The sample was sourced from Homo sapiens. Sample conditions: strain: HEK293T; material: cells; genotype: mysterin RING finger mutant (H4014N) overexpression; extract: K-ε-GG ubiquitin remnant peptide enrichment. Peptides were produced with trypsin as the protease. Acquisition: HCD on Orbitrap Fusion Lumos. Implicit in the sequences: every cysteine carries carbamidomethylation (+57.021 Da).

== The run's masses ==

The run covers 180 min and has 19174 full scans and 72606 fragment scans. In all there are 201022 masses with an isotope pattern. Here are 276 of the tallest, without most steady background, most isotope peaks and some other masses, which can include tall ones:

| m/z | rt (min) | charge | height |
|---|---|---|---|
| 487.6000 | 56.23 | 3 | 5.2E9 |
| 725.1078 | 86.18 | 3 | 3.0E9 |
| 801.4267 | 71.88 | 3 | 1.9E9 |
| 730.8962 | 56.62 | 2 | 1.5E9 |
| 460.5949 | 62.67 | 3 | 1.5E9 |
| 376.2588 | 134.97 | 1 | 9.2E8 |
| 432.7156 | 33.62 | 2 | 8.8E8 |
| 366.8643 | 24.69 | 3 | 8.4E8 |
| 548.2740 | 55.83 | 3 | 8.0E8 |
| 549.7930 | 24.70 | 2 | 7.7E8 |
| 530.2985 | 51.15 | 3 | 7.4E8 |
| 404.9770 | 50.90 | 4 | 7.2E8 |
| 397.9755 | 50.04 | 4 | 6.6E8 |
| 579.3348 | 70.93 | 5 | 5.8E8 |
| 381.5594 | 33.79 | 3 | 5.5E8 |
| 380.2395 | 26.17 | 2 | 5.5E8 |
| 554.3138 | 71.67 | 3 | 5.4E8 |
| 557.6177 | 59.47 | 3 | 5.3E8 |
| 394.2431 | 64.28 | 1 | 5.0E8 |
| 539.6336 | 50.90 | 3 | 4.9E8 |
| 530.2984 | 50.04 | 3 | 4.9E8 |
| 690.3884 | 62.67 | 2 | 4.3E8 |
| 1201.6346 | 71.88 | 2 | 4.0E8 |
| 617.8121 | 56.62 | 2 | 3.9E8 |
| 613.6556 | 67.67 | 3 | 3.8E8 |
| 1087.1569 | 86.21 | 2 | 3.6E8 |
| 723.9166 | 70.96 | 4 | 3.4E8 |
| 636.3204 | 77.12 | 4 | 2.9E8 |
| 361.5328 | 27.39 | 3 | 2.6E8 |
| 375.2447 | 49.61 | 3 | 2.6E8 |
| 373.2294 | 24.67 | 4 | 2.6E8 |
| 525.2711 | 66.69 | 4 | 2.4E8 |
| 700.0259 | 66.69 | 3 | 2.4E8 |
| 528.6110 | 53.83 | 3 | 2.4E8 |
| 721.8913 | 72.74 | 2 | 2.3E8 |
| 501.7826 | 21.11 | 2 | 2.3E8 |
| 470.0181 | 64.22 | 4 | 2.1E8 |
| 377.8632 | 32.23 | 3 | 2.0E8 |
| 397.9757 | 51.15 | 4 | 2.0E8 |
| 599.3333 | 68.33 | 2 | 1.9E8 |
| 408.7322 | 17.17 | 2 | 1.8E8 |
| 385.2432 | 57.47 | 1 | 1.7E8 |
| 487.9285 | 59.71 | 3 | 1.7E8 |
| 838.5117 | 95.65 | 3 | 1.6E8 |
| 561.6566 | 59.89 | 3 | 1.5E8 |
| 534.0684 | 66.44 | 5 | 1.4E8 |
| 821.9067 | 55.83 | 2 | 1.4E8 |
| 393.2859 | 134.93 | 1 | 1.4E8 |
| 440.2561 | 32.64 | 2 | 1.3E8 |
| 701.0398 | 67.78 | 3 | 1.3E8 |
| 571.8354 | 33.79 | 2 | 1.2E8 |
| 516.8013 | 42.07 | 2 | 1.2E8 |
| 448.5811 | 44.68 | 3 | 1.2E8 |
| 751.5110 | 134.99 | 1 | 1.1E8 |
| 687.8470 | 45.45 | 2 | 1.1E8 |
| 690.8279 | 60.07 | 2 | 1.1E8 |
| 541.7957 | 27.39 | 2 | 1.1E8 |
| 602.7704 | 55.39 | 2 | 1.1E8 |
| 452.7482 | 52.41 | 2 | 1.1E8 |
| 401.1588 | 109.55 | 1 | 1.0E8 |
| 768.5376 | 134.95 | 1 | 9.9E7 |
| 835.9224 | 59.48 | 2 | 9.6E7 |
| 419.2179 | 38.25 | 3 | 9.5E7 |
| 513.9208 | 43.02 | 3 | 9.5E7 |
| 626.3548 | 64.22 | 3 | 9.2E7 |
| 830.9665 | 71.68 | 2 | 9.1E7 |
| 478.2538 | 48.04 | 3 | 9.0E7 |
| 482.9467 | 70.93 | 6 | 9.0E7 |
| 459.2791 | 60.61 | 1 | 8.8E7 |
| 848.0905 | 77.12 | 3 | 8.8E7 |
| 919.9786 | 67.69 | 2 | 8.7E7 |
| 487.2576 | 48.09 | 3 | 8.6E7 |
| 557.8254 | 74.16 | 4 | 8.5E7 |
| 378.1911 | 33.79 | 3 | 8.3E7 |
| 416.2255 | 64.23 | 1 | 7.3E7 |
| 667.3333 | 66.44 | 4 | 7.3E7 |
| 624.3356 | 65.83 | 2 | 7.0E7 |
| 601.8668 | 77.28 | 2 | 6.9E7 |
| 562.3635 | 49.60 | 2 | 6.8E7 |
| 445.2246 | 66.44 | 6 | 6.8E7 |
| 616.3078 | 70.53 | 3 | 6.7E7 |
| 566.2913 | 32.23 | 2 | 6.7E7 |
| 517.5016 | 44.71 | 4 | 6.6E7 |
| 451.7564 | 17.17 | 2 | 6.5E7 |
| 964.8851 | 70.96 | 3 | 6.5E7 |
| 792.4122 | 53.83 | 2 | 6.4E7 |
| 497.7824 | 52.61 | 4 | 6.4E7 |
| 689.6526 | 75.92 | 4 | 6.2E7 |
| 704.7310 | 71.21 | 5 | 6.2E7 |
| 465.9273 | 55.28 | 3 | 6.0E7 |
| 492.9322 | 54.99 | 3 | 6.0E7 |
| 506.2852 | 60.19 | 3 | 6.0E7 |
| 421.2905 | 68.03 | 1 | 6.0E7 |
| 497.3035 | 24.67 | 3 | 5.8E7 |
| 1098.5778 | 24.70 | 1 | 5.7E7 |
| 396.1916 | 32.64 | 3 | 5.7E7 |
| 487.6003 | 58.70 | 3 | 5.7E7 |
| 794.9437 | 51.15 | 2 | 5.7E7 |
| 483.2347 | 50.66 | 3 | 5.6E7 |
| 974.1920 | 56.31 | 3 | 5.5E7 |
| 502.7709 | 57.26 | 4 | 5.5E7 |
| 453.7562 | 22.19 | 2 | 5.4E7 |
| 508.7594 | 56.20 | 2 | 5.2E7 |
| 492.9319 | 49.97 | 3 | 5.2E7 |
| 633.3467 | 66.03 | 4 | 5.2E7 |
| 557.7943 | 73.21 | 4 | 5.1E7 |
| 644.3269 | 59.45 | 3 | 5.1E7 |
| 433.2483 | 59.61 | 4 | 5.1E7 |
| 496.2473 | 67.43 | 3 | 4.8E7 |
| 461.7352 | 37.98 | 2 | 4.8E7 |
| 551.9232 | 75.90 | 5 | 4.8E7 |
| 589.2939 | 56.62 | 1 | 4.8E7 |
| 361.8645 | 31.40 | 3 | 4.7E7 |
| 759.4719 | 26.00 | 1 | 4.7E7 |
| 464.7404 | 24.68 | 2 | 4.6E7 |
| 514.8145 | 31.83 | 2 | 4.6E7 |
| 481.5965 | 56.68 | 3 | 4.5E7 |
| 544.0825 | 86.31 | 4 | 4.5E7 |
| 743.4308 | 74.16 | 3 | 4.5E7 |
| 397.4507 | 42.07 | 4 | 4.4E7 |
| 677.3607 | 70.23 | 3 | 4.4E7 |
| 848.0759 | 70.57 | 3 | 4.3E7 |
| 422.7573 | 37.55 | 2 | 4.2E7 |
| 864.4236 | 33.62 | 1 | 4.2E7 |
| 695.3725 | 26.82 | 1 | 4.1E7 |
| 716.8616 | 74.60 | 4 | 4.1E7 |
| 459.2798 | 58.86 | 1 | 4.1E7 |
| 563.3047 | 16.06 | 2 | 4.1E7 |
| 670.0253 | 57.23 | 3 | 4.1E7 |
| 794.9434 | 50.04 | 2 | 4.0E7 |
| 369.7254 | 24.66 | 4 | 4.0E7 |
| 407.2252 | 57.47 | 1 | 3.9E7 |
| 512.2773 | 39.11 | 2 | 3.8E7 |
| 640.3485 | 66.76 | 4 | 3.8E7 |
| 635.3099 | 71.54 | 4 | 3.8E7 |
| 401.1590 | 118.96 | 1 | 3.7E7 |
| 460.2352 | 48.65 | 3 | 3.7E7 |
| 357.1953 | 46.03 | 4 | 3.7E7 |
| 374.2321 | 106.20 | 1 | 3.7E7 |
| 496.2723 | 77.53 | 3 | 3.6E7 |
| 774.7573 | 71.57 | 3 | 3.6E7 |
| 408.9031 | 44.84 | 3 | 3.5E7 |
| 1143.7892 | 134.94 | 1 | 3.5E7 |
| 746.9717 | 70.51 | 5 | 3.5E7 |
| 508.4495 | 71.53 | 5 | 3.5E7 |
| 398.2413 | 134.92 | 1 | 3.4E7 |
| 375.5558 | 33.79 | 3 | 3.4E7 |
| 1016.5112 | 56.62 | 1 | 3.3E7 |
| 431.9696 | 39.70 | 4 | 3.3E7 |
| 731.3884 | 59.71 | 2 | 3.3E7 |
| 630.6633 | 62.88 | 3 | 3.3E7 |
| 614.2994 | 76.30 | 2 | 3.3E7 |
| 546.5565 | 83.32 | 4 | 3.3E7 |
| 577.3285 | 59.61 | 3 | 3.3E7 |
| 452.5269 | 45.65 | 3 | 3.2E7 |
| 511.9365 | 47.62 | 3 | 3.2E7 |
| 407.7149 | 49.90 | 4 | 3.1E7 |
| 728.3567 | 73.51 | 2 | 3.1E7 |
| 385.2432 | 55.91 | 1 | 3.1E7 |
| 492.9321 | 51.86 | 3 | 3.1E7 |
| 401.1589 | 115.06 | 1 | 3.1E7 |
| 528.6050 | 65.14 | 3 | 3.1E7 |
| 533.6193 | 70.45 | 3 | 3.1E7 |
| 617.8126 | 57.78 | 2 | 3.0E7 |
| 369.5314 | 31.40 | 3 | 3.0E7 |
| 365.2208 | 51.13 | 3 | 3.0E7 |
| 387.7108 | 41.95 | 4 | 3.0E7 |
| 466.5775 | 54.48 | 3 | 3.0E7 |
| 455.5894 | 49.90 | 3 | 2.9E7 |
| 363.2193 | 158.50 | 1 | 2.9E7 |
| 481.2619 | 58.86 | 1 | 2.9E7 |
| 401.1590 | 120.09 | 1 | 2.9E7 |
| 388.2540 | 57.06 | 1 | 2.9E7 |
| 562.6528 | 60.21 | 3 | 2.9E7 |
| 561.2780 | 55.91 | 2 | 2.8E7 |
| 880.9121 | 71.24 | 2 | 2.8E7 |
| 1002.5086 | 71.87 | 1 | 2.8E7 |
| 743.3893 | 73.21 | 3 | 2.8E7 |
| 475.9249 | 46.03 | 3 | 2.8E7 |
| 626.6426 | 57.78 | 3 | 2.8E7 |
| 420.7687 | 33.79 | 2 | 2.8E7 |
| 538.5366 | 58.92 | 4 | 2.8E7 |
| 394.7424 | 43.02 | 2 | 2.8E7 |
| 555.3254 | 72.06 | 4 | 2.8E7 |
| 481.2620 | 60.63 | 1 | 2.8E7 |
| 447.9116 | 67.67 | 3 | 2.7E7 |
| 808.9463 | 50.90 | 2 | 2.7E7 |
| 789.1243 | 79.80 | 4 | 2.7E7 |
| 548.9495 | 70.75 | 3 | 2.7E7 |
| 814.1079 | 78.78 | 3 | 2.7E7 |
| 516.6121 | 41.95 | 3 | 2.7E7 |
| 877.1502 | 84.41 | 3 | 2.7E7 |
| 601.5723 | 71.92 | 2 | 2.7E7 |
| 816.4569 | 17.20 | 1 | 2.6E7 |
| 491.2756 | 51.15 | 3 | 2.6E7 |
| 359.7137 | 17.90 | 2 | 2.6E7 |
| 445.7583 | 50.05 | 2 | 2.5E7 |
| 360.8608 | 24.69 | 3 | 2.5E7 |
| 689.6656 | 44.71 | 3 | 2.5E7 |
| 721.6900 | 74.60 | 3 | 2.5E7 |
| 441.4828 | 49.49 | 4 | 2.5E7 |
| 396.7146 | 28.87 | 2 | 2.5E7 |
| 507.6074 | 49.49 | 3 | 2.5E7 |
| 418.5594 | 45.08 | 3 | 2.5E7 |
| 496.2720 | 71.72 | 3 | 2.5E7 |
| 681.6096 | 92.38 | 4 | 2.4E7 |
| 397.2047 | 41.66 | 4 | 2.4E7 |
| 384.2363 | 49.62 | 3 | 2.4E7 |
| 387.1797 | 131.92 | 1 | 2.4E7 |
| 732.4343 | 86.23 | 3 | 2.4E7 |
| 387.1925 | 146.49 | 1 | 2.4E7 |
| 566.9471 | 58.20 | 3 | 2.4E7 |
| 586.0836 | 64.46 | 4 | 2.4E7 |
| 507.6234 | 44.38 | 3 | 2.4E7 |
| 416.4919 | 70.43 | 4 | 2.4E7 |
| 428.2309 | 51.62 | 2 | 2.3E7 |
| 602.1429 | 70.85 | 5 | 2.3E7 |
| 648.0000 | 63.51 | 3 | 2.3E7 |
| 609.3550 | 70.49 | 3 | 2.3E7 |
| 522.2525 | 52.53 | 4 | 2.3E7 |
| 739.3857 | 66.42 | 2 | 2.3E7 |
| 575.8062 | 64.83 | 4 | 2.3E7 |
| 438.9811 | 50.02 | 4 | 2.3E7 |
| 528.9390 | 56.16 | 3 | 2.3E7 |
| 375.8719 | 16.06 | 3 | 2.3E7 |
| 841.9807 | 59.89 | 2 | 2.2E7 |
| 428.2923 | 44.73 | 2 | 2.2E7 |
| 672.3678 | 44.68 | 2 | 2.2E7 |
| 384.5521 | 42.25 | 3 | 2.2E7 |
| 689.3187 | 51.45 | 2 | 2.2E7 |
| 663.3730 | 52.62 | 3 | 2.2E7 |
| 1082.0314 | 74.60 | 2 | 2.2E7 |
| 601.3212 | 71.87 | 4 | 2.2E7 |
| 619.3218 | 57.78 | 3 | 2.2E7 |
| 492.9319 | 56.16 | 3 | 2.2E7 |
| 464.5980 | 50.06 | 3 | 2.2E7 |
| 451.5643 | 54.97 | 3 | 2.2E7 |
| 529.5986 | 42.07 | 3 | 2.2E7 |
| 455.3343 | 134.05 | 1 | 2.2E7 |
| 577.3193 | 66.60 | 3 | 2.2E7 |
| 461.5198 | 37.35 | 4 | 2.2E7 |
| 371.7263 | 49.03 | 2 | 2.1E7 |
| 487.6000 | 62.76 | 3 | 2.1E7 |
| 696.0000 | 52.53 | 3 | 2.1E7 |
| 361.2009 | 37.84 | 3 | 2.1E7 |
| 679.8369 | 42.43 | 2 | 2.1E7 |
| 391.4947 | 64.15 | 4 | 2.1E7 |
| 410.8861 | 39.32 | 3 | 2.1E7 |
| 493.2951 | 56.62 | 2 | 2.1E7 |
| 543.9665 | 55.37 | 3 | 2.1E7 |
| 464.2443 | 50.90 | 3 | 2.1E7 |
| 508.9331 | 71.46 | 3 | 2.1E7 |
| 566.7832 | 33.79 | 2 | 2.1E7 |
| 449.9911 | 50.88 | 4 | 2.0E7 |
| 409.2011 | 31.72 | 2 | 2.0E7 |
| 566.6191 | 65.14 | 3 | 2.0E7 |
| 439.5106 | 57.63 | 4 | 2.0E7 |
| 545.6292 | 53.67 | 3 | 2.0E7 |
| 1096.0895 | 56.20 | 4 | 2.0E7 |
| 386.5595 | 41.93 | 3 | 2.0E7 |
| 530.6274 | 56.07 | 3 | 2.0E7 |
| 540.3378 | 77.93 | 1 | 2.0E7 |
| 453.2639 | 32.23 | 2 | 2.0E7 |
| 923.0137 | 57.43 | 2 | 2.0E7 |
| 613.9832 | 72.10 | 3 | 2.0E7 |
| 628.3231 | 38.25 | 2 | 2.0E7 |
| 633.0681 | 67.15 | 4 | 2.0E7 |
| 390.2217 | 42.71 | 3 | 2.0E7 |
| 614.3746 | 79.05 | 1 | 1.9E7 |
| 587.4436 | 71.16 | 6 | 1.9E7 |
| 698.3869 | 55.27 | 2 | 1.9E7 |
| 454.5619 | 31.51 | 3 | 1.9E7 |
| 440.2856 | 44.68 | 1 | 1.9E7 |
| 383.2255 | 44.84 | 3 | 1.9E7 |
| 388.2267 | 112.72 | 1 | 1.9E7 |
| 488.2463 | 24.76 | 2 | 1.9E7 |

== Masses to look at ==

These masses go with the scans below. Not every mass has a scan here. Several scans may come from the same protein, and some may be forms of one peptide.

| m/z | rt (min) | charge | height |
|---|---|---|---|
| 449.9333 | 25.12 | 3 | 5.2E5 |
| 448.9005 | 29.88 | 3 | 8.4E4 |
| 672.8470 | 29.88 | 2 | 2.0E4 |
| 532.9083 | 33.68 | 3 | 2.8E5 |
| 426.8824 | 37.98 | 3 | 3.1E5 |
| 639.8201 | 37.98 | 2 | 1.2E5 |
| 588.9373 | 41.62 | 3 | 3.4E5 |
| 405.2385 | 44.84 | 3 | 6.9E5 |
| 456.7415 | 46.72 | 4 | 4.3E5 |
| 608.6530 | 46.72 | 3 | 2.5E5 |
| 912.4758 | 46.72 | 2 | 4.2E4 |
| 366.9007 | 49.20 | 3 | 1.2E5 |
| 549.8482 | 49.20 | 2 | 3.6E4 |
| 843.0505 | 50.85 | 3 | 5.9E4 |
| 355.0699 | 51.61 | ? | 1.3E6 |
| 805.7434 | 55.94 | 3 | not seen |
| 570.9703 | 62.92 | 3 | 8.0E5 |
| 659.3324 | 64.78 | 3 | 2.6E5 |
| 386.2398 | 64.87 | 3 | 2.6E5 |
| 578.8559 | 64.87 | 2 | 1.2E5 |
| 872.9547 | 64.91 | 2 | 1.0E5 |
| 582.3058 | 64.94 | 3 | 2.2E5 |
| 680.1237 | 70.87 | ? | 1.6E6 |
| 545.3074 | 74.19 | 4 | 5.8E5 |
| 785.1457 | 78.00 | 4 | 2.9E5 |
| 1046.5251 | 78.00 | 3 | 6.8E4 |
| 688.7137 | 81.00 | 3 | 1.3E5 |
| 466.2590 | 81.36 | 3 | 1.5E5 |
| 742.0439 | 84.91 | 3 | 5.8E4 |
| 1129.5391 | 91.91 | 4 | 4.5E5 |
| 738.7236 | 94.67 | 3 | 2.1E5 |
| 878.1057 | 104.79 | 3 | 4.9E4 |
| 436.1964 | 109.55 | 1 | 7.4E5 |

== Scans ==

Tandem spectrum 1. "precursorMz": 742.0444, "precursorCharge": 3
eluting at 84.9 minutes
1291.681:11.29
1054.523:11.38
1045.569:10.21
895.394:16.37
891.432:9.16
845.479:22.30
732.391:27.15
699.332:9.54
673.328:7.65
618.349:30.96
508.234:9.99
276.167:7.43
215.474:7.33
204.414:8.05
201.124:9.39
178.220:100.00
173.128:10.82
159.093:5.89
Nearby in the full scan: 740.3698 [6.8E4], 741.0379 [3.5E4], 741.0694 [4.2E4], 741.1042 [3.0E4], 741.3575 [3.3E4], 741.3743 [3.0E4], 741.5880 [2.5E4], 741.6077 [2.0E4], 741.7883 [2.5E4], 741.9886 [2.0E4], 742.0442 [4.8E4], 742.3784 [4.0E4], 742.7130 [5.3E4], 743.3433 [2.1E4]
Proposed sequence: FSDLDLK(gg)DMSLINPSSSLK
P(correct): 90%
Runners-up: none
Labelled peaks: y6 618.349 | y7 732.391 | y8 845.479 | y12 1291.681 | b6-H2O 673.328

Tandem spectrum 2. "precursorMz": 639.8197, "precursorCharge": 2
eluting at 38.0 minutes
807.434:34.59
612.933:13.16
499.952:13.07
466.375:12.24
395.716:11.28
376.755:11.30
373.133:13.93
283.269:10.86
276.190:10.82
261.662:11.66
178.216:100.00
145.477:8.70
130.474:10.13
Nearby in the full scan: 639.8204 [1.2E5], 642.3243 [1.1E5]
Proposed sequence: NEEVPGYTK(gg)K
P(correct): 50%
Runners-up: NEEVPGYTKK(gg) - 5%
Labelled peaks (best match): y6 807.434 | b3 373.133 | y6-NH3^2 395.716

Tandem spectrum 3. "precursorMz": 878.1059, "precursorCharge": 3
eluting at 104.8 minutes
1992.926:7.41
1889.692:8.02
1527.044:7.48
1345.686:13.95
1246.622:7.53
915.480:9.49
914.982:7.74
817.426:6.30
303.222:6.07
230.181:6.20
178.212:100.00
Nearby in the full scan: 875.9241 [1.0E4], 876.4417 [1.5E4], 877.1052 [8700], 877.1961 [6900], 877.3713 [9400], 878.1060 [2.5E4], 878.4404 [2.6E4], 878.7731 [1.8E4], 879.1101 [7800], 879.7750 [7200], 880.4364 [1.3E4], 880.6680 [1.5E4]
Proposed sequence: SSCDLQILDAAIVEK(gg)IEEEVEK
P(correct): 50%
Runners-up: SSCDLQILDAAIVEKIEEEVEK(gg) - 5%
Labelled peaks (best match): y9 1246.622 | y10 1345.686 | y15^2 914.982 | y15^2 13C 915.480

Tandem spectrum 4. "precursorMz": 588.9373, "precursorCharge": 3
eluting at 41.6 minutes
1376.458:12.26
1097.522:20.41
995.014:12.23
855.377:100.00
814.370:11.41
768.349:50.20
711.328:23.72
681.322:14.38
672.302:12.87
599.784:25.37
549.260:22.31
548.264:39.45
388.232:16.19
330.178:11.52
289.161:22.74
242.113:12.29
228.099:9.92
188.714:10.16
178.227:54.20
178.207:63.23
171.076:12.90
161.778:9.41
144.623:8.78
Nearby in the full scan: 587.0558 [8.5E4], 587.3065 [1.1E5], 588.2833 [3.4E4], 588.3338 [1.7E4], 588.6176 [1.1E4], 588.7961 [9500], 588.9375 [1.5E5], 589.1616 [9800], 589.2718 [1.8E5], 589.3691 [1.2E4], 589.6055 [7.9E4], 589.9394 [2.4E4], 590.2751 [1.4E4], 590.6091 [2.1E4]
Proposed sequence: GSTSAYTK(gg)SGYCVNR
P(correct): 99%
Runners-up: none
Labelled peaks: y2 289.161 | y3 388.232 | y4 548.264 | y5 711.328 | y6 768.349 | y7 855.377 | y8 1097.522 | y8^2 549.260 | y9^2 599.784 | y10^2 681.322 | b3-H2O 228.099 | int(K(gg)S) 330.178

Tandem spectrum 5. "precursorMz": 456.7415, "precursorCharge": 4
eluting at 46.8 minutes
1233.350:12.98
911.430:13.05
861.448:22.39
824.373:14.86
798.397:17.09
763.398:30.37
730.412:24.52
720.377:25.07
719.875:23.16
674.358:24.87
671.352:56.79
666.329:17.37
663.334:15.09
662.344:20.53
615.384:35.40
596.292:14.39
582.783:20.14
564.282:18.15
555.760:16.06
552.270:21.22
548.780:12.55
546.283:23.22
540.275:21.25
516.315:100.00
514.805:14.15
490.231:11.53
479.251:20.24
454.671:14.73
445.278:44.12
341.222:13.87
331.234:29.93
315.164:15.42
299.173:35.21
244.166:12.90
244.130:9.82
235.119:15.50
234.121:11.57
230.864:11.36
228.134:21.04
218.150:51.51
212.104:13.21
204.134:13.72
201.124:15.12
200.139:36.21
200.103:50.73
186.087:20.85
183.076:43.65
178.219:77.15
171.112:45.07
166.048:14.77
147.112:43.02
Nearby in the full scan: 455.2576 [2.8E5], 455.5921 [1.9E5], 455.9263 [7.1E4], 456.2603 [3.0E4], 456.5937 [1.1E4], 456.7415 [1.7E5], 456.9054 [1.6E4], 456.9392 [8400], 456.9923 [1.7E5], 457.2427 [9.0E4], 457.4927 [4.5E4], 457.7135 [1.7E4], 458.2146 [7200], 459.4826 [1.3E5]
Proposed sequence: VAQSPHTK(gg)MDVANLAK
P(correct): 99%
Runners-up: none
Labelled peaks: y1 147.112 | y2 218.150 | y3 331.234 | y4 445.278 | y5 516.315 | y6 615.384 | y7 730.412 | y8 861.448 | y11^2 671.352 | y12^2 719.875 | y13^2 763.398 | b2 171.112 | b3 299.173 | y2-H2O 200.139 | y2-NH3 201.124 | y11-H2O^2 662.344 | b10-H2O^2 596.292 | int(AN) 186.087 | int(AQ) 200.103 | int(NL) 228.134 | int(PH) 235.119 | int(PHTK(gg)MD) 824.373 | y12^2 13C 720.377

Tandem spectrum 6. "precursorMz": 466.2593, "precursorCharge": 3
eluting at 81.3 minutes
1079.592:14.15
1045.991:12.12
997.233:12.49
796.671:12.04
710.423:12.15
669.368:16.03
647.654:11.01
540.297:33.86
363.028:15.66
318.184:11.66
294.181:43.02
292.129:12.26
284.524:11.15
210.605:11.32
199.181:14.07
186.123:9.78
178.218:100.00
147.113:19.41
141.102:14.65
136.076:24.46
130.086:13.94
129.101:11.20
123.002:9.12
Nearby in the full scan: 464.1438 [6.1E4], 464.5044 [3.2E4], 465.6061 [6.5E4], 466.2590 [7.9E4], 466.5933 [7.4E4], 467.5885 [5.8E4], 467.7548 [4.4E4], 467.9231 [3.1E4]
Proposed sequence: LGFPAK(gg)FLDFK
P(correct): 90%
Runners-up: none
Labelled peaks: y1 147.113 | y2 294.181 | y5 669.368 | y8 1079.592 | y8^2 540.297 | b3 318.184 | y1-H2O 129.101 | y1-NH3 130.086

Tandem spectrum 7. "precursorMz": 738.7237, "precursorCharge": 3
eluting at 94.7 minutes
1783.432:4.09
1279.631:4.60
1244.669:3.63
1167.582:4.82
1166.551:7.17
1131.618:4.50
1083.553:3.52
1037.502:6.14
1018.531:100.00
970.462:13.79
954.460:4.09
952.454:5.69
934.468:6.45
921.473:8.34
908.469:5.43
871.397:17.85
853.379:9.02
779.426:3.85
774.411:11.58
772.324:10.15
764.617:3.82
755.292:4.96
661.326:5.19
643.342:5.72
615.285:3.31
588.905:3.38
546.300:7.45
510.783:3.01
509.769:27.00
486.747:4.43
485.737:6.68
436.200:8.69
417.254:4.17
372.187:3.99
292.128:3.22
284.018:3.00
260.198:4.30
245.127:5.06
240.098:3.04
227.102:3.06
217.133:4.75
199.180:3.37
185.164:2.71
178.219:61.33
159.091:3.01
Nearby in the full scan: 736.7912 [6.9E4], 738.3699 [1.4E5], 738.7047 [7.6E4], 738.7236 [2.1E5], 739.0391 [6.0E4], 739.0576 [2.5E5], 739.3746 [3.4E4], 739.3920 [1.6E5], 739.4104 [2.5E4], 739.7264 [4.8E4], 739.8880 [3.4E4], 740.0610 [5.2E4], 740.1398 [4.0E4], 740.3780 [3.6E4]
Proposed sequence: QQEWEAVVLIPFIDEK(gg)R
P(correct): 99%
Runners-up: none
Labelled peaks: y2 417.254 | y3 546.300 | y4 661.326 | y5 774.411 | y6 921.473 | y7 1018.531 | y7^2 509.769 | y8 1131.618 | b6 772.324 | b7 871.397 | b8 970.462 | b9 1083.553 | b2-NH3 240.098 | b6-NH3 755.292 | b7-H2O 853.379 | b8-H2O 952.454 | int(PF-CO) 217.133 | int(PF) 245.127 | int(EK(gg)) 372.187 | immonium W 159.091

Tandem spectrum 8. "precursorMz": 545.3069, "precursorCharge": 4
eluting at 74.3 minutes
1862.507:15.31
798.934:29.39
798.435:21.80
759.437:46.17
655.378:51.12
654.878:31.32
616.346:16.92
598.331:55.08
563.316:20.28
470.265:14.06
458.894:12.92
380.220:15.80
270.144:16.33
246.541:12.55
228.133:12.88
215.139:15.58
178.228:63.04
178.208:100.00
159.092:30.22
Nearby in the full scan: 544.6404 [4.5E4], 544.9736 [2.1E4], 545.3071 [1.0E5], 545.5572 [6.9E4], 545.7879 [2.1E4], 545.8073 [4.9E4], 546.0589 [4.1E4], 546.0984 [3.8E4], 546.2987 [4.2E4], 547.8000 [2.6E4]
Proposed sequence: VQEIITWLK(gg)GHPVSTLSR
P(correct): 90%
Runners-up: none
Labelled peaks: y5 563.316 | y7 759.437 | y7^2 380.220 | y10^2 598.331 | y11^2 654.878 | y13^2 798.435 | b2 228.133 | b4 470.265 | int(IT) 215.139 | immonium W 159.092 | y13^2 13C 798.934

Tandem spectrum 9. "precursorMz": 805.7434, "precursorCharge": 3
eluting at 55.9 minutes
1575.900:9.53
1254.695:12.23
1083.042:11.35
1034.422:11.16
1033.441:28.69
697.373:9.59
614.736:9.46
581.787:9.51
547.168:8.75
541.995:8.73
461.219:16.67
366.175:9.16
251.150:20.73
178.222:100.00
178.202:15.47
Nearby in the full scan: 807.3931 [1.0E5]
Proposed sequence: LHDFVSK(gg)TVIKPESCVPCGK
P(correct): 80%
Runners-up: LHDFVSKTVIK(gg)PESCVPCGK - 10%
Labelled peaks (best match): y4 461.219 | y9 1033.441 | y18^2 1083.042 | b2 251.150 | b3 366.175 | b10 1254.695

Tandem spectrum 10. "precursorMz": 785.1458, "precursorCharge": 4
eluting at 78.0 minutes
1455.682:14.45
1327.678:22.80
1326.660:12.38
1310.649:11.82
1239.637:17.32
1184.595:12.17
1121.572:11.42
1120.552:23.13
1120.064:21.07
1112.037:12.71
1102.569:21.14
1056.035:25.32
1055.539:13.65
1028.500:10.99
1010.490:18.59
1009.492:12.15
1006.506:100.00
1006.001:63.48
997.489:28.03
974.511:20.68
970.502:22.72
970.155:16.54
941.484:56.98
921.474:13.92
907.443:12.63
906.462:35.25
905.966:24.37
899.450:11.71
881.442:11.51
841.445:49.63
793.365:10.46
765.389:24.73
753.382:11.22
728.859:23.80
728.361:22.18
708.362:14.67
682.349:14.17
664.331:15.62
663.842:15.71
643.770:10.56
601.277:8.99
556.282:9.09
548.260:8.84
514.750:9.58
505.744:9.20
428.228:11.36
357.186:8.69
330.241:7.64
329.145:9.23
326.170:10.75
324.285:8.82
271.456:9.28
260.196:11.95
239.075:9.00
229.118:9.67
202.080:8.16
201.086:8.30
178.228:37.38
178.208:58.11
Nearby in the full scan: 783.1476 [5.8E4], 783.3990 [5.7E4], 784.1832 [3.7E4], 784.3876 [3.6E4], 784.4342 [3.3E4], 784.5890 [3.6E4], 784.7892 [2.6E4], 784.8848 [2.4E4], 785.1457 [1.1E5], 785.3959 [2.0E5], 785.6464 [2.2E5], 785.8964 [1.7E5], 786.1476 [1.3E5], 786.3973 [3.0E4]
Proposed sequence: ETINK(gg)AQEVEAELLESHQEETNQLLK
P(correct): 90%
Runners-up: none
Labelled peaks: y2 260.196 | y8 974.511 | y9 1102.569 | y10 1239.637 | y11 1326.660 | y11^2 663.842 | y12 1455.682 | y12^2 728.361 | y14^2 841.445 | y15^2 905.966 | y16^2 941.484 | y17^2 1006.001 | y18^2 1055.539 | y19^2 1120.064 | b7 899.450 | b8 1028.500 | b8^2 514.750 | b11^2 664.331 | b12^2 728.859 | b15^2 906.462 | y17-NH3^2 997.489 | b3-H2O 326.170 | b5-H2O 682.349 | b6-H2O 753.382 | b7-H2O 881.442 | b8-H2O 1010.490 | b8-H2O^2 505.744 | b17-H2O^2 1009.492 | int(EA) 201.086 | int(EV) 229.118 | int(AQE) 329.145 | int(NK(gg)) 357.186 | int(NK(gg)A) 428.228 | int(NK(gg)AQ) 556.282 | y17^2 13C 1006.506 | y18^2 13C 1056.035

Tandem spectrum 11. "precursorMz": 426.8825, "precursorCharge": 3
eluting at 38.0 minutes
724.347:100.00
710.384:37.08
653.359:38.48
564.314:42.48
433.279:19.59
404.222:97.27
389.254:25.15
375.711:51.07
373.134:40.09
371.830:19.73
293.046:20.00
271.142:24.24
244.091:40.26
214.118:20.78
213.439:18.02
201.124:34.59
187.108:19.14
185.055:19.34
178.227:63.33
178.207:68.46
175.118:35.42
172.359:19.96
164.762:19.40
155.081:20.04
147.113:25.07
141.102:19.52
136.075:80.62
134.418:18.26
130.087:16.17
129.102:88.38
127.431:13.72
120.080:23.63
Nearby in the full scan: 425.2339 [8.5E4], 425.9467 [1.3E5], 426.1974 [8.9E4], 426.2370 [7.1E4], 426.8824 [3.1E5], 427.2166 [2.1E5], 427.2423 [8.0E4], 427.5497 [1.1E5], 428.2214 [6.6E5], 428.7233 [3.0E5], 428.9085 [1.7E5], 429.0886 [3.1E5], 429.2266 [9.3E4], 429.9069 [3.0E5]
Proposed sequence: NEEVPGYTK(gg)K
P(correct): 99%
Runners-up: none
Labelled peaks: y1 147.113 | y2 389.254 | y4 653.359 | y5 710.384 | y6^2 404.222 | b2 244.091 | b3 373.134 | y1-H2O 129.102 | y1-NH3 130.087 | immonium Y 136.075

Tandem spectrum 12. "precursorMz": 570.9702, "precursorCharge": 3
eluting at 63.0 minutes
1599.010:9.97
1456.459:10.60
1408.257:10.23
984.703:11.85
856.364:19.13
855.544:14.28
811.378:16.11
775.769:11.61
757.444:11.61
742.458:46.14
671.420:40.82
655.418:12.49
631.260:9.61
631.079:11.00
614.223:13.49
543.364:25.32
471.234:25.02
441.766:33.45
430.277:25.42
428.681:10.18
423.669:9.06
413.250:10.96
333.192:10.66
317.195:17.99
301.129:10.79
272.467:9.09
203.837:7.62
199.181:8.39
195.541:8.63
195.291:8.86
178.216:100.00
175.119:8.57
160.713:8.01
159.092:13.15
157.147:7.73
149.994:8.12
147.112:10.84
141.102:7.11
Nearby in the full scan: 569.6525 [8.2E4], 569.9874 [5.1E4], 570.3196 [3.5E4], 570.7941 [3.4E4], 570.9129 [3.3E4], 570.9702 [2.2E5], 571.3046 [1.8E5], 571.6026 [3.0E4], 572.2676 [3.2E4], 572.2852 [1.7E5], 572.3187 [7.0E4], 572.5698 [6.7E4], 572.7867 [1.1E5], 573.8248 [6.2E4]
Proposed sequence: HMESEK(gg)LAQILAAR
P(correct): 99%
Runners-up: none
Labelled peaks: y1 175.119 | y3 317.195 | y4 430.277 | y5 543.364 | y6 671.420 | y7 742.458 | y8 855.544 | b5 614.223 | b6 856.364 | b6^2 428.681 | y4-NH3 413.250

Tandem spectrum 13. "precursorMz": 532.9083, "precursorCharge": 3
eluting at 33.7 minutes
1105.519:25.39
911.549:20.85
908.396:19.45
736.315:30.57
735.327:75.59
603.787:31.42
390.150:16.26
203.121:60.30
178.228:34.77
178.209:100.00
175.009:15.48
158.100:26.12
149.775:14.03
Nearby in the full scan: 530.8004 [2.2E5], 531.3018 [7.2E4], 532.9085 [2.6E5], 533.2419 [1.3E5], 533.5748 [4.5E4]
Proposed sequence: MVCTGAK(gg)SEEQSR
P(correct): 90%
Runners-up: none
Labelled peaks: y6 735.327 | y9 1105.519 | y10^2 603.787 | a2 203.121

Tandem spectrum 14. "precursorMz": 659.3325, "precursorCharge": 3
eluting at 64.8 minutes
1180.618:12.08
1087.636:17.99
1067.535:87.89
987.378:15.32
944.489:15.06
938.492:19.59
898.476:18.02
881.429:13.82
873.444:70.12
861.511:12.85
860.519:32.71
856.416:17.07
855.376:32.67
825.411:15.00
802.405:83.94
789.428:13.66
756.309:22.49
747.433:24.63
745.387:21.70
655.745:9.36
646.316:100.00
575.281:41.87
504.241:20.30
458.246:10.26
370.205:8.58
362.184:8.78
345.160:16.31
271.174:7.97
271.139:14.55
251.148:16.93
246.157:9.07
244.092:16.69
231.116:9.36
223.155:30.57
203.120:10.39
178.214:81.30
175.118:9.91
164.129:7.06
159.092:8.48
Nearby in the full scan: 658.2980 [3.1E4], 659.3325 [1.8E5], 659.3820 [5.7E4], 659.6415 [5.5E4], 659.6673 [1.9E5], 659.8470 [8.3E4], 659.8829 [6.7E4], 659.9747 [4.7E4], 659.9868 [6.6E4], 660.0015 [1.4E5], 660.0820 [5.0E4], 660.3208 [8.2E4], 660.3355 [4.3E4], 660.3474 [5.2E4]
Proposed sequence: VGNK(gg)YLNEAAGVAAEEAR
P(correct): 99%
Runners-up: none
Labelled peaks: y1 175.118 | y2 246.157 | y4 504.241 | y5 575.281 | y6 646.316 | y7 745.387 | y8 802.405 | y9 873.444 | y10 944.489 | b3 271.139 | b6 789.428 | y9-NH3 856.416 | int(NE) 244.092

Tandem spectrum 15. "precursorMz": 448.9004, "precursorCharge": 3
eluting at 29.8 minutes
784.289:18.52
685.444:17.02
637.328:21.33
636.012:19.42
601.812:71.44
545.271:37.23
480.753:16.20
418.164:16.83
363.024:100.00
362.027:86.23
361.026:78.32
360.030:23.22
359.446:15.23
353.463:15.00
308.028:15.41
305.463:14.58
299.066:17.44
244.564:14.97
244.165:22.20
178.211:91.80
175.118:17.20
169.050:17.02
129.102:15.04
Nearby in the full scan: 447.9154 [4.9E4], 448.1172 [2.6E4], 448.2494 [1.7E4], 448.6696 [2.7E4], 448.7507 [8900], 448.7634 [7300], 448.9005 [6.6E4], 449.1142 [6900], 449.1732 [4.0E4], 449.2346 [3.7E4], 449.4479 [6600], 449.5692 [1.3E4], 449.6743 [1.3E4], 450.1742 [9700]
Proposed sequence: AALEK(gg)EREER
P(correct): 99%
Runners-up: none
Labelled peaks: y1 175.118 | y6^2 480.753 | y7^2 545.271 | y8^2 601.812 | y9^2 637.328

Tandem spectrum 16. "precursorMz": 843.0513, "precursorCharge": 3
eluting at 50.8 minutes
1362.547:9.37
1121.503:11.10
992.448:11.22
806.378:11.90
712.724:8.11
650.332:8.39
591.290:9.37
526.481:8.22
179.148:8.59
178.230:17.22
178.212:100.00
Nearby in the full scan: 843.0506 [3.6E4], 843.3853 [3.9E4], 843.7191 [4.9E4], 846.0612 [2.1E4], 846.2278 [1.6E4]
Proposed sequence: SAK(gg)NVAAYTEQEEADSQGCVQK
P(correct): 60%
Runners-up: none
Labelled peaks: y5 591.290 | y7 806.378 | y9 992.448 | y10 1121.503

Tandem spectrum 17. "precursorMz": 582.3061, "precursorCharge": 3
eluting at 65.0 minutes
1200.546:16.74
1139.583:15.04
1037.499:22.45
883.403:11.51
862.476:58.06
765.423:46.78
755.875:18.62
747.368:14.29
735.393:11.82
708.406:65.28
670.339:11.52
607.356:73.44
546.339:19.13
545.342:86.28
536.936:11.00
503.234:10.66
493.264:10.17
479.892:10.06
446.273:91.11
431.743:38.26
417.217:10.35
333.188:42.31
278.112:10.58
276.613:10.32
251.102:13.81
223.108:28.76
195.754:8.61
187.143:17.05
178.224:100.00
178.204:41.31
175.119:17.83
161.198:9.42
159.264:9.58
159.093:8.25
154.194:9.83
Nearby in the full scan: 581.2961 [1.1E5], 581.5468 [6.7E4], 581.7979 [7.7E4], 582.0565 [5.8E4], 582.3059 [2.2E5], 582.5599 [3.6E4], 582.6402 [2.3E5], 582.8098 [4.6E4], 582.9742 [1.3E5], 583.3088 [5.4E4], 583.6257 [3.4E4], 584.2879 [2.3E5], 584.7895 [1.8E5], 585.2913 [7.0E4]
Proposed sequence: YSIK(gg)YNPGYVLASR
P(correct): 99%
Runners-up: none
Labelled peaks: y1 175.119 | y3 333.188 | y4 446.273 | y5 545.342 | y6 708.406 | y7 765.423 | y8 862.476 | y8^2 431.743 | y10 1139.583 | b2 251.102 | b8 1037.499 | a2 223.108 | int(YN) 278.112

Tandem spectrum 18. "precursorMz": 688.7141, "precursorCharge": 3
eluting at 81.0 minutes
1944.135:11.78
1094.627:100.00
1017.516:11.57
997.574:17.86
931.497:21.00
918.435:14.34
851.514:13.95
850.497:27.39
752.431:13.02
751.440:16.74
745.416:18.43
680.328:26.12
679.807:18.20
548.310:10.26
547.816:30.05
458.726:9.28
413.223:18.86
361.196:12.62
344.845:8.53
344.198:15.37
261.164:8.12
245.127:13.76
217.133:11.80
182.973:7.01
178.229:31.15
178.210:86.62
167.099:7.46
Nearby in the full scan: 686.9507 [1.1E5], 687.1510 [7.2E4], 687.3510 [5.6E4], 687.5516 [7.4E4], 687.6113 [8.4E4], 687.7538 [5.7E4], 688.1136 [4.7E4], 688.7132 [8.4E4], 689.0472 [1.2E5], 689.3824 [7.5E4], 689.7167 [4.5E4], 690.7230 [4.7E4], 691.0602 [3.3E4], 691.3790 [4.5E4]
Proposed sequence: QWSK(gg)QVVPFVYQTIVK
P(correct): 90%
Runners-up: none
Labelled peaks: y6 751.440 | y7 850.497 | y8 997.574 | y9 1094.627 | y9^2 547.816 | int(VPF) 344.198

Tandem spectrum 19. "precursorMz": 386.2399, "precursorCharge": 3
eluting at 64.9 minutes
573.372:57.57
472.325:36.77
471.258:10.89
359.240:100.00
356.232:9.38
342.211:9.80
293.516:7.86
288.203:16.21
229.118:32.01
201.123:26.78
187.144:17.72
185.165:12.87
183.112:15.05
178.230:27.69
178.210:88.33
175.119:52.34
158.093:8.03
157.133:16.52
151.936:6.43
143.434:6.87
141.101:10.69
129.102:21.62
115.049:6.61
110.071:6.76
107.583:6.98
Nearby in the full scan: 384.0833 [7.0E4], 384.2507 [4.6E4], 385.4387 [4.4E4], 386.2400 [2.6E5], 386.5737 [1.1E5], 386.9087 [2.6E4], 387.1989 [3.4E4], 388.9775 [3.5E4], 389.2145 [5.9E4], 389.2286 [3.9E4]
Proposed sequence: LDLK(gg)TIALR
P(correct): 99%
Runners-up: none
Labelled peaks: y1 175.119 | y2 288.203 | y3 359.240 | y4 472.325 | y5 573.372 | b2 229.118 | y1-NH3 158.093 | y3-NH3 342.211 | a2 201.123 | int(LK(gg)) 356.232 | int(DLK(gg)) 471.258

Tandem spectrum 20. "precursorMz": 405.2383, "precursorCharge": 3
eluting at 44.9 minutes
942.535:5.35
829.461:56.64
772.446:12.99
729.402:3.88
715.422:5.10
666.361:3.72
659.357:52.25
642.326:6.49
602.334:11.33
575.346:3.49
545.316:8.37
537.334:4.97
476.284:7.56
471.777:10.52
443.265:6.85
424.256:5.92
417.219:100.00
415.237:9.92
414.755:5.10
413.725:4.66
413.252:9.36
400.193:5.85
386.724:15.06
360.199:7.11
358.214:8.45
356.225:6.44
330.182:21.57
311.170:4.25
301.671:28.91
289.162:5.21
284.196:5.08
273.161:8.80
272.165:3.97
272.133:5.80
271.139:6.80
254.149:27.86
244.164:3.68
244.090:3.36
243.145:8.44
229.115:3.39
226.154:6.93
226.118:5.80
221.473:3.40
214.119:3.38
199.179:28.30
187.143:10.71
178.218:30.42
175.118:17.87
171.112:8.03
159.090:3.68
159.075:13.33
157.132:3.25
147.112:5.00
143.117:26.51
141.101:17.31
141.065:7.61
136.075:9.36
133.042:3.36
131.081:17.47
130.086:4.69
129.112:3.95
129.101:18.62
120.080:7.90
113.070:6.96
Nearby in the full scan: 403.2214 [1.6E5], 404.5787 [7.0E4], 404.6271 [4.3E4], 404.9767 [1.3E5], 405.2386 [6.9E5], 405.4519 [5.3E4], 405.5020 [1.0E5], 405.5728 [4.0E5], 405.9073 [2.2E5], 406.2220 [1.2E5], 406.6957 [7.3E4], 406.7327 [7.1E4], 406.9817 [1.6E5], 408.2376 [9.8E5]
Proposed sequence: GTIIGIK(gg)GANR
P(correct): 99%
Runners-up: none
Labelled peaks: y1 175.118 | y2 289.162 | y3 360.199 | y4 417.219 | y5 659.357 | y5^2 330.182 | y6 772.446 | y6^2 386.724 | y7 829.461 | y7^2 415.237 | y8 942.535 | y8^2 471.777 | b2 159.075 | b3 272.165 | y2-NH3 272.133 | y4-NH3 400.193 | y5-NH3 642.326 | b2-H2O 141.065 | b3-H2O 254.149 | b5-H2O 424.256 | b6-H2O 537.334 | a2 131.081 | a3 244.164 | int(IG-CO) 143.117 | int(IG) 171.112 | int(IIG) 284.196 | int(GIK(gg)) 413.252 | immonium R 129.112

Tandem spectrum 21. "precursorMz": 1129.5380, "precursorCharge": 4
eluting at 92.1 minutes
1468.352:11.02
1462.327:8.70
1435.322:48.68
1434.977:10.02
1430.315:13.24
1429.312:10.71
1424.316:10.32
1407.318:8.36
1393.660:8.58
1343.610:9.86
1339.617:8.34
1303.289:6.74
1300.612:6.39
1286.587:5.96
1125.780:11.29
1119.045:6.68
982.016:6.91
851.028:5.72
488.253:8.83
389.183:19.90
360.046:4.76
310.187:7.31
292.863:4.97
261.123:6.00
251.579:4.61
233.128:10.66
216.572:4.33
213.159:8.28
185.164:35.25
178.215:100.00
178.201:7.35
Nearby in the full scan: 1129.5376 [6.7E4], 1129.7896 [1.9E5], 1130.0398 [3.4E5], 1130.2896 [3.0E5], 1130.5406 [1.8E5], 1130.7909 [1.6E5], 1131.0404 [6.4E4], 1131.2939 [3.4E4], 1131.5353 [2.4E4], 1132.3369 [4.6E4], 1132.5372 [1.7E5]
Proposed sequence: not identified

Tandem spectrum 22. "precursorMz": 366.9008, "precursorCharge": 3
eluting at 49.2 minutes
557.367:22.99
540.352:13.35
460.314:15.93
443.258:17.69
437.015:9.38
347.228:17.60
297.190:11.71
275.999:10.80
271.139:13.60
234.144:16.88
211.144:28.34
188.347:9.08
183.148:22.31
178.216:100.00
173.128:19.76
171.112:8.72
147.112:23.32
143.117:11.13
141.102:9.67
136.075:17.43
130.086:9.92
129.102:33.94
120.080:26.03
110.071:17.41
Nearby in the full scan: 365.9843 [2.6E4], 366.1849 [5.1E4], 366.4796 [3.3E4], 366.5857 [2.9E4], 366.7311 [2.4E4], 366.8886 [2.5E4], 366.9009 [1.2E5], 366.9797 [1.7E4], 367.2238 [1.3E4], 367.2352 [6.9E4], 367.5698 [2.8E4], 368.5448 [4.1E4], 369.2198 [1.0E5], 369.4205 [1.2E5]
Proposed sequence: VK(gg)TVPLLSK
P(correct): 99%
Runners-up: none
Labelled peaks: y1 147.112 | y2 234.144 | y3 347.228 | y4 460.314 | y5 557.367 | b3 443.258 | y1-H2O 129.102 | y1-NH3 130.086

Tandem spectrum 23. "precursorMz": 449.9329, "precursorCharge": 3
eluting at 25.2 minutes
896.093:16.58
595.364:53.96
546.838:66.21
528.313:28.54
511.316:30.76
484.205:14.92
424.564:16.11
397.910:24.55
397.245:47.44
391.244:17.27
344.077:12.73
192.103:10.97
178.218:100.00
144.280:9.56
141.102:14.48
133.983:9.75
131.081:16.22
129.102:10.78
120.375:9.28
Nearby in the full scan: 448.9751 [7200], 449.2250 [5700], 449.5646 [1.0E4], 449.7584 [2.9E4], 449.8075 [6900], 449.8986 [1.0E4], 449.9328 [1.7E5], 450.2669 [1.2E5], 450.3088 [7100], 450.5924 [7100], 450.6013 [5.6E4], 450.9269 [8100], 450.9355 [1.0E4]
Proposed sequence: no peptide assigned

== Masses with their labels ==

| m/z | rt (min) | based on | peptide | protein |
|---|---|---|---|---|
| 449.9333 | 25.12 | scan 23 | unassigned | - |
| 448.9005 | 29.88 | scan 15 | AALEK(gg)EREER | OTUD6B |
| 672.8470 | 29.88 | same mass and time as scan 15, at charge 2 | AALEK(gg)EREER | OTUD6B |
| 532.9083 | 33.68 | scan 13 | MVCTGAK(gg)SEEQSR | TBP (or a close relative) |
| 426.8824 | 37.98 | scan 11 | NEEVPGYTK(gg)K | XRN1 |
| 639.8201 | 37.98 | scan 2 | NEEVPGYTK(gg)K (uncertain) | XRN1, if the peptide is right |
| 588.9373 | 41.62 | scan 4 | GSTSAYTK(gg)SGYCVNR | SNUPN |
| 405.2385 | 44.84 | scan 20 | GTIIGIK(gg)GANR | XRN1 |
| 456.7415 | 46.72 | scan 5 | VAQSPHTK(gg)MDVANLAK | RACGAP1 |
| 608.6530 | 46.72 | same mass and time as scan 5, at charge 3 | VAQSPHTK(gg)MDVANLAK | RACGAP1 |
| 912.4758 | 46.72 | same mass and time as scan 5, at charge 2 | VAQSPHTK(gg)MDVANLAK | RACGAP1 |
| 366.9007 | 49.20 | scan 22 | VK(gg)TVPLLSK | RACGAP1 |
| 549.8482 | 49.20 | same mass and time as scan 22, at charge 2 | VK(gg)TVPLLSK | RACGAP1 |
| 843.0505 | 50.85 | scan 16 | SAK(gg)NVAAYTEQEEADSQGCVQK (uncertain) | GOLGA4, if the peptide is right |
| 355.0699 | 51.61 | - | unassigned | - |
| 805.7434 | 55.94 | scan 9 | LHDFVSK(gg)TVIKPESCVPCGK (site uncertain) | RACGAP1 |
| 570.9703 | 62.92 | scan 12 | HMESEK(gg)LAQILAAR | OTUD6B |
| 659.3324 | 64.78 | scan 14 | VGNK(gg)YLNEAAGVAAEEAR | XRN1 |
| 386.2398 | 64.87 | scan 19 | LDLK(gg)TIALR | TBP |
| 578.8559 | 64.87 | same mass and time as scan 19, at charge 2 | LDLK(gg)TIALR | TBP |
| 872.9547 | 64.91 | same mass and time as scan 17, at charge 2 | YSIK(gg)YNPGYVLASR | XRN1 |
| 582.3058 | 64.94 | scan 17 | YSIK(gg)YNPGYVLASR | XRN1 |
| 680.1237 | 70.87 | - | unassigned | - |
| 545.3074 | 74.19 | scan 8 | VQEIITWLK(gg)GHPVSTLSR | XRN1 |
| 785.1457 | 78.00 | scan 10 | ETINK(gg)AQEVEAELLESHQEETNQLLK | GOLGA4 |
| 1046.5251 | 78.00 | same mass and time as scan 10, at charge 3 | ETINK(gg)AQEVEAELLESHQEETNQLLK | GOLGA4 |
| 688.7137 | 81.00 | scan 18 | QWSK(gg)QVVPFVYQTIVK | XRN1 |
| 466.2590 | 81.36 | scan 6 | LGFPAK(gg)FLDFK | TBP |
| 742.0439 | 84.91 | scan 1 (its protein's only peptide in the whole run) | FSDLDLK(gg)DMSLINPSSSLK | TSTD2 (rests on one peptide) |
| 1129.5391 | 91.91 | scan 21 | unassigned | - |
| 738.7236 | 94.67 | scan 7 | QQEWEAVVLIPFIDEK(gg)R | XRN1 |
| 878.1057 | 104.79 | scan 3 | SSCDLQILDAAIVEK(gg)IEEEVEK (uncertain) | XRN1, if the peptide is right |
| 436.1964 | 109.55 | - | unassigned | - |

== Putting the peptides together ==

- Scans 5, 9 and 22: 3 peptides of Rac GTPase-activating protein 1 (RACGAP1, Q9H0H5). These scans cover residues 286-305, 403-411 and 483-498 of its 632 residues.
- Scans 6, 13 and 19: 3 peptides of TATA-box-binding protein (TBP, P20226). These scans cover residues 178-186, 219-231 and 244-254 of its 339 residues. 1 of the peptides could also come from a close relative.
- Scans 7, 8, 11, 14, 17, 18 and 20: 7 peptides of 5'-3' exoribonuclease 1 (XRN1, Q8IZH2). These scans cover residues 365-382, 557-573, 819-834, 907-920, 963-972, 1027-1044 and 1124-1134 of its 1706 residues. Scans 2 and 3 may belong here too.
- Scans 12 and 15: 2 peptides of Deubiquitinase OTUD6B (OTUD6B, Q8N6M0). These scans cover residues 109-118 and 132-145 of its 293 residues.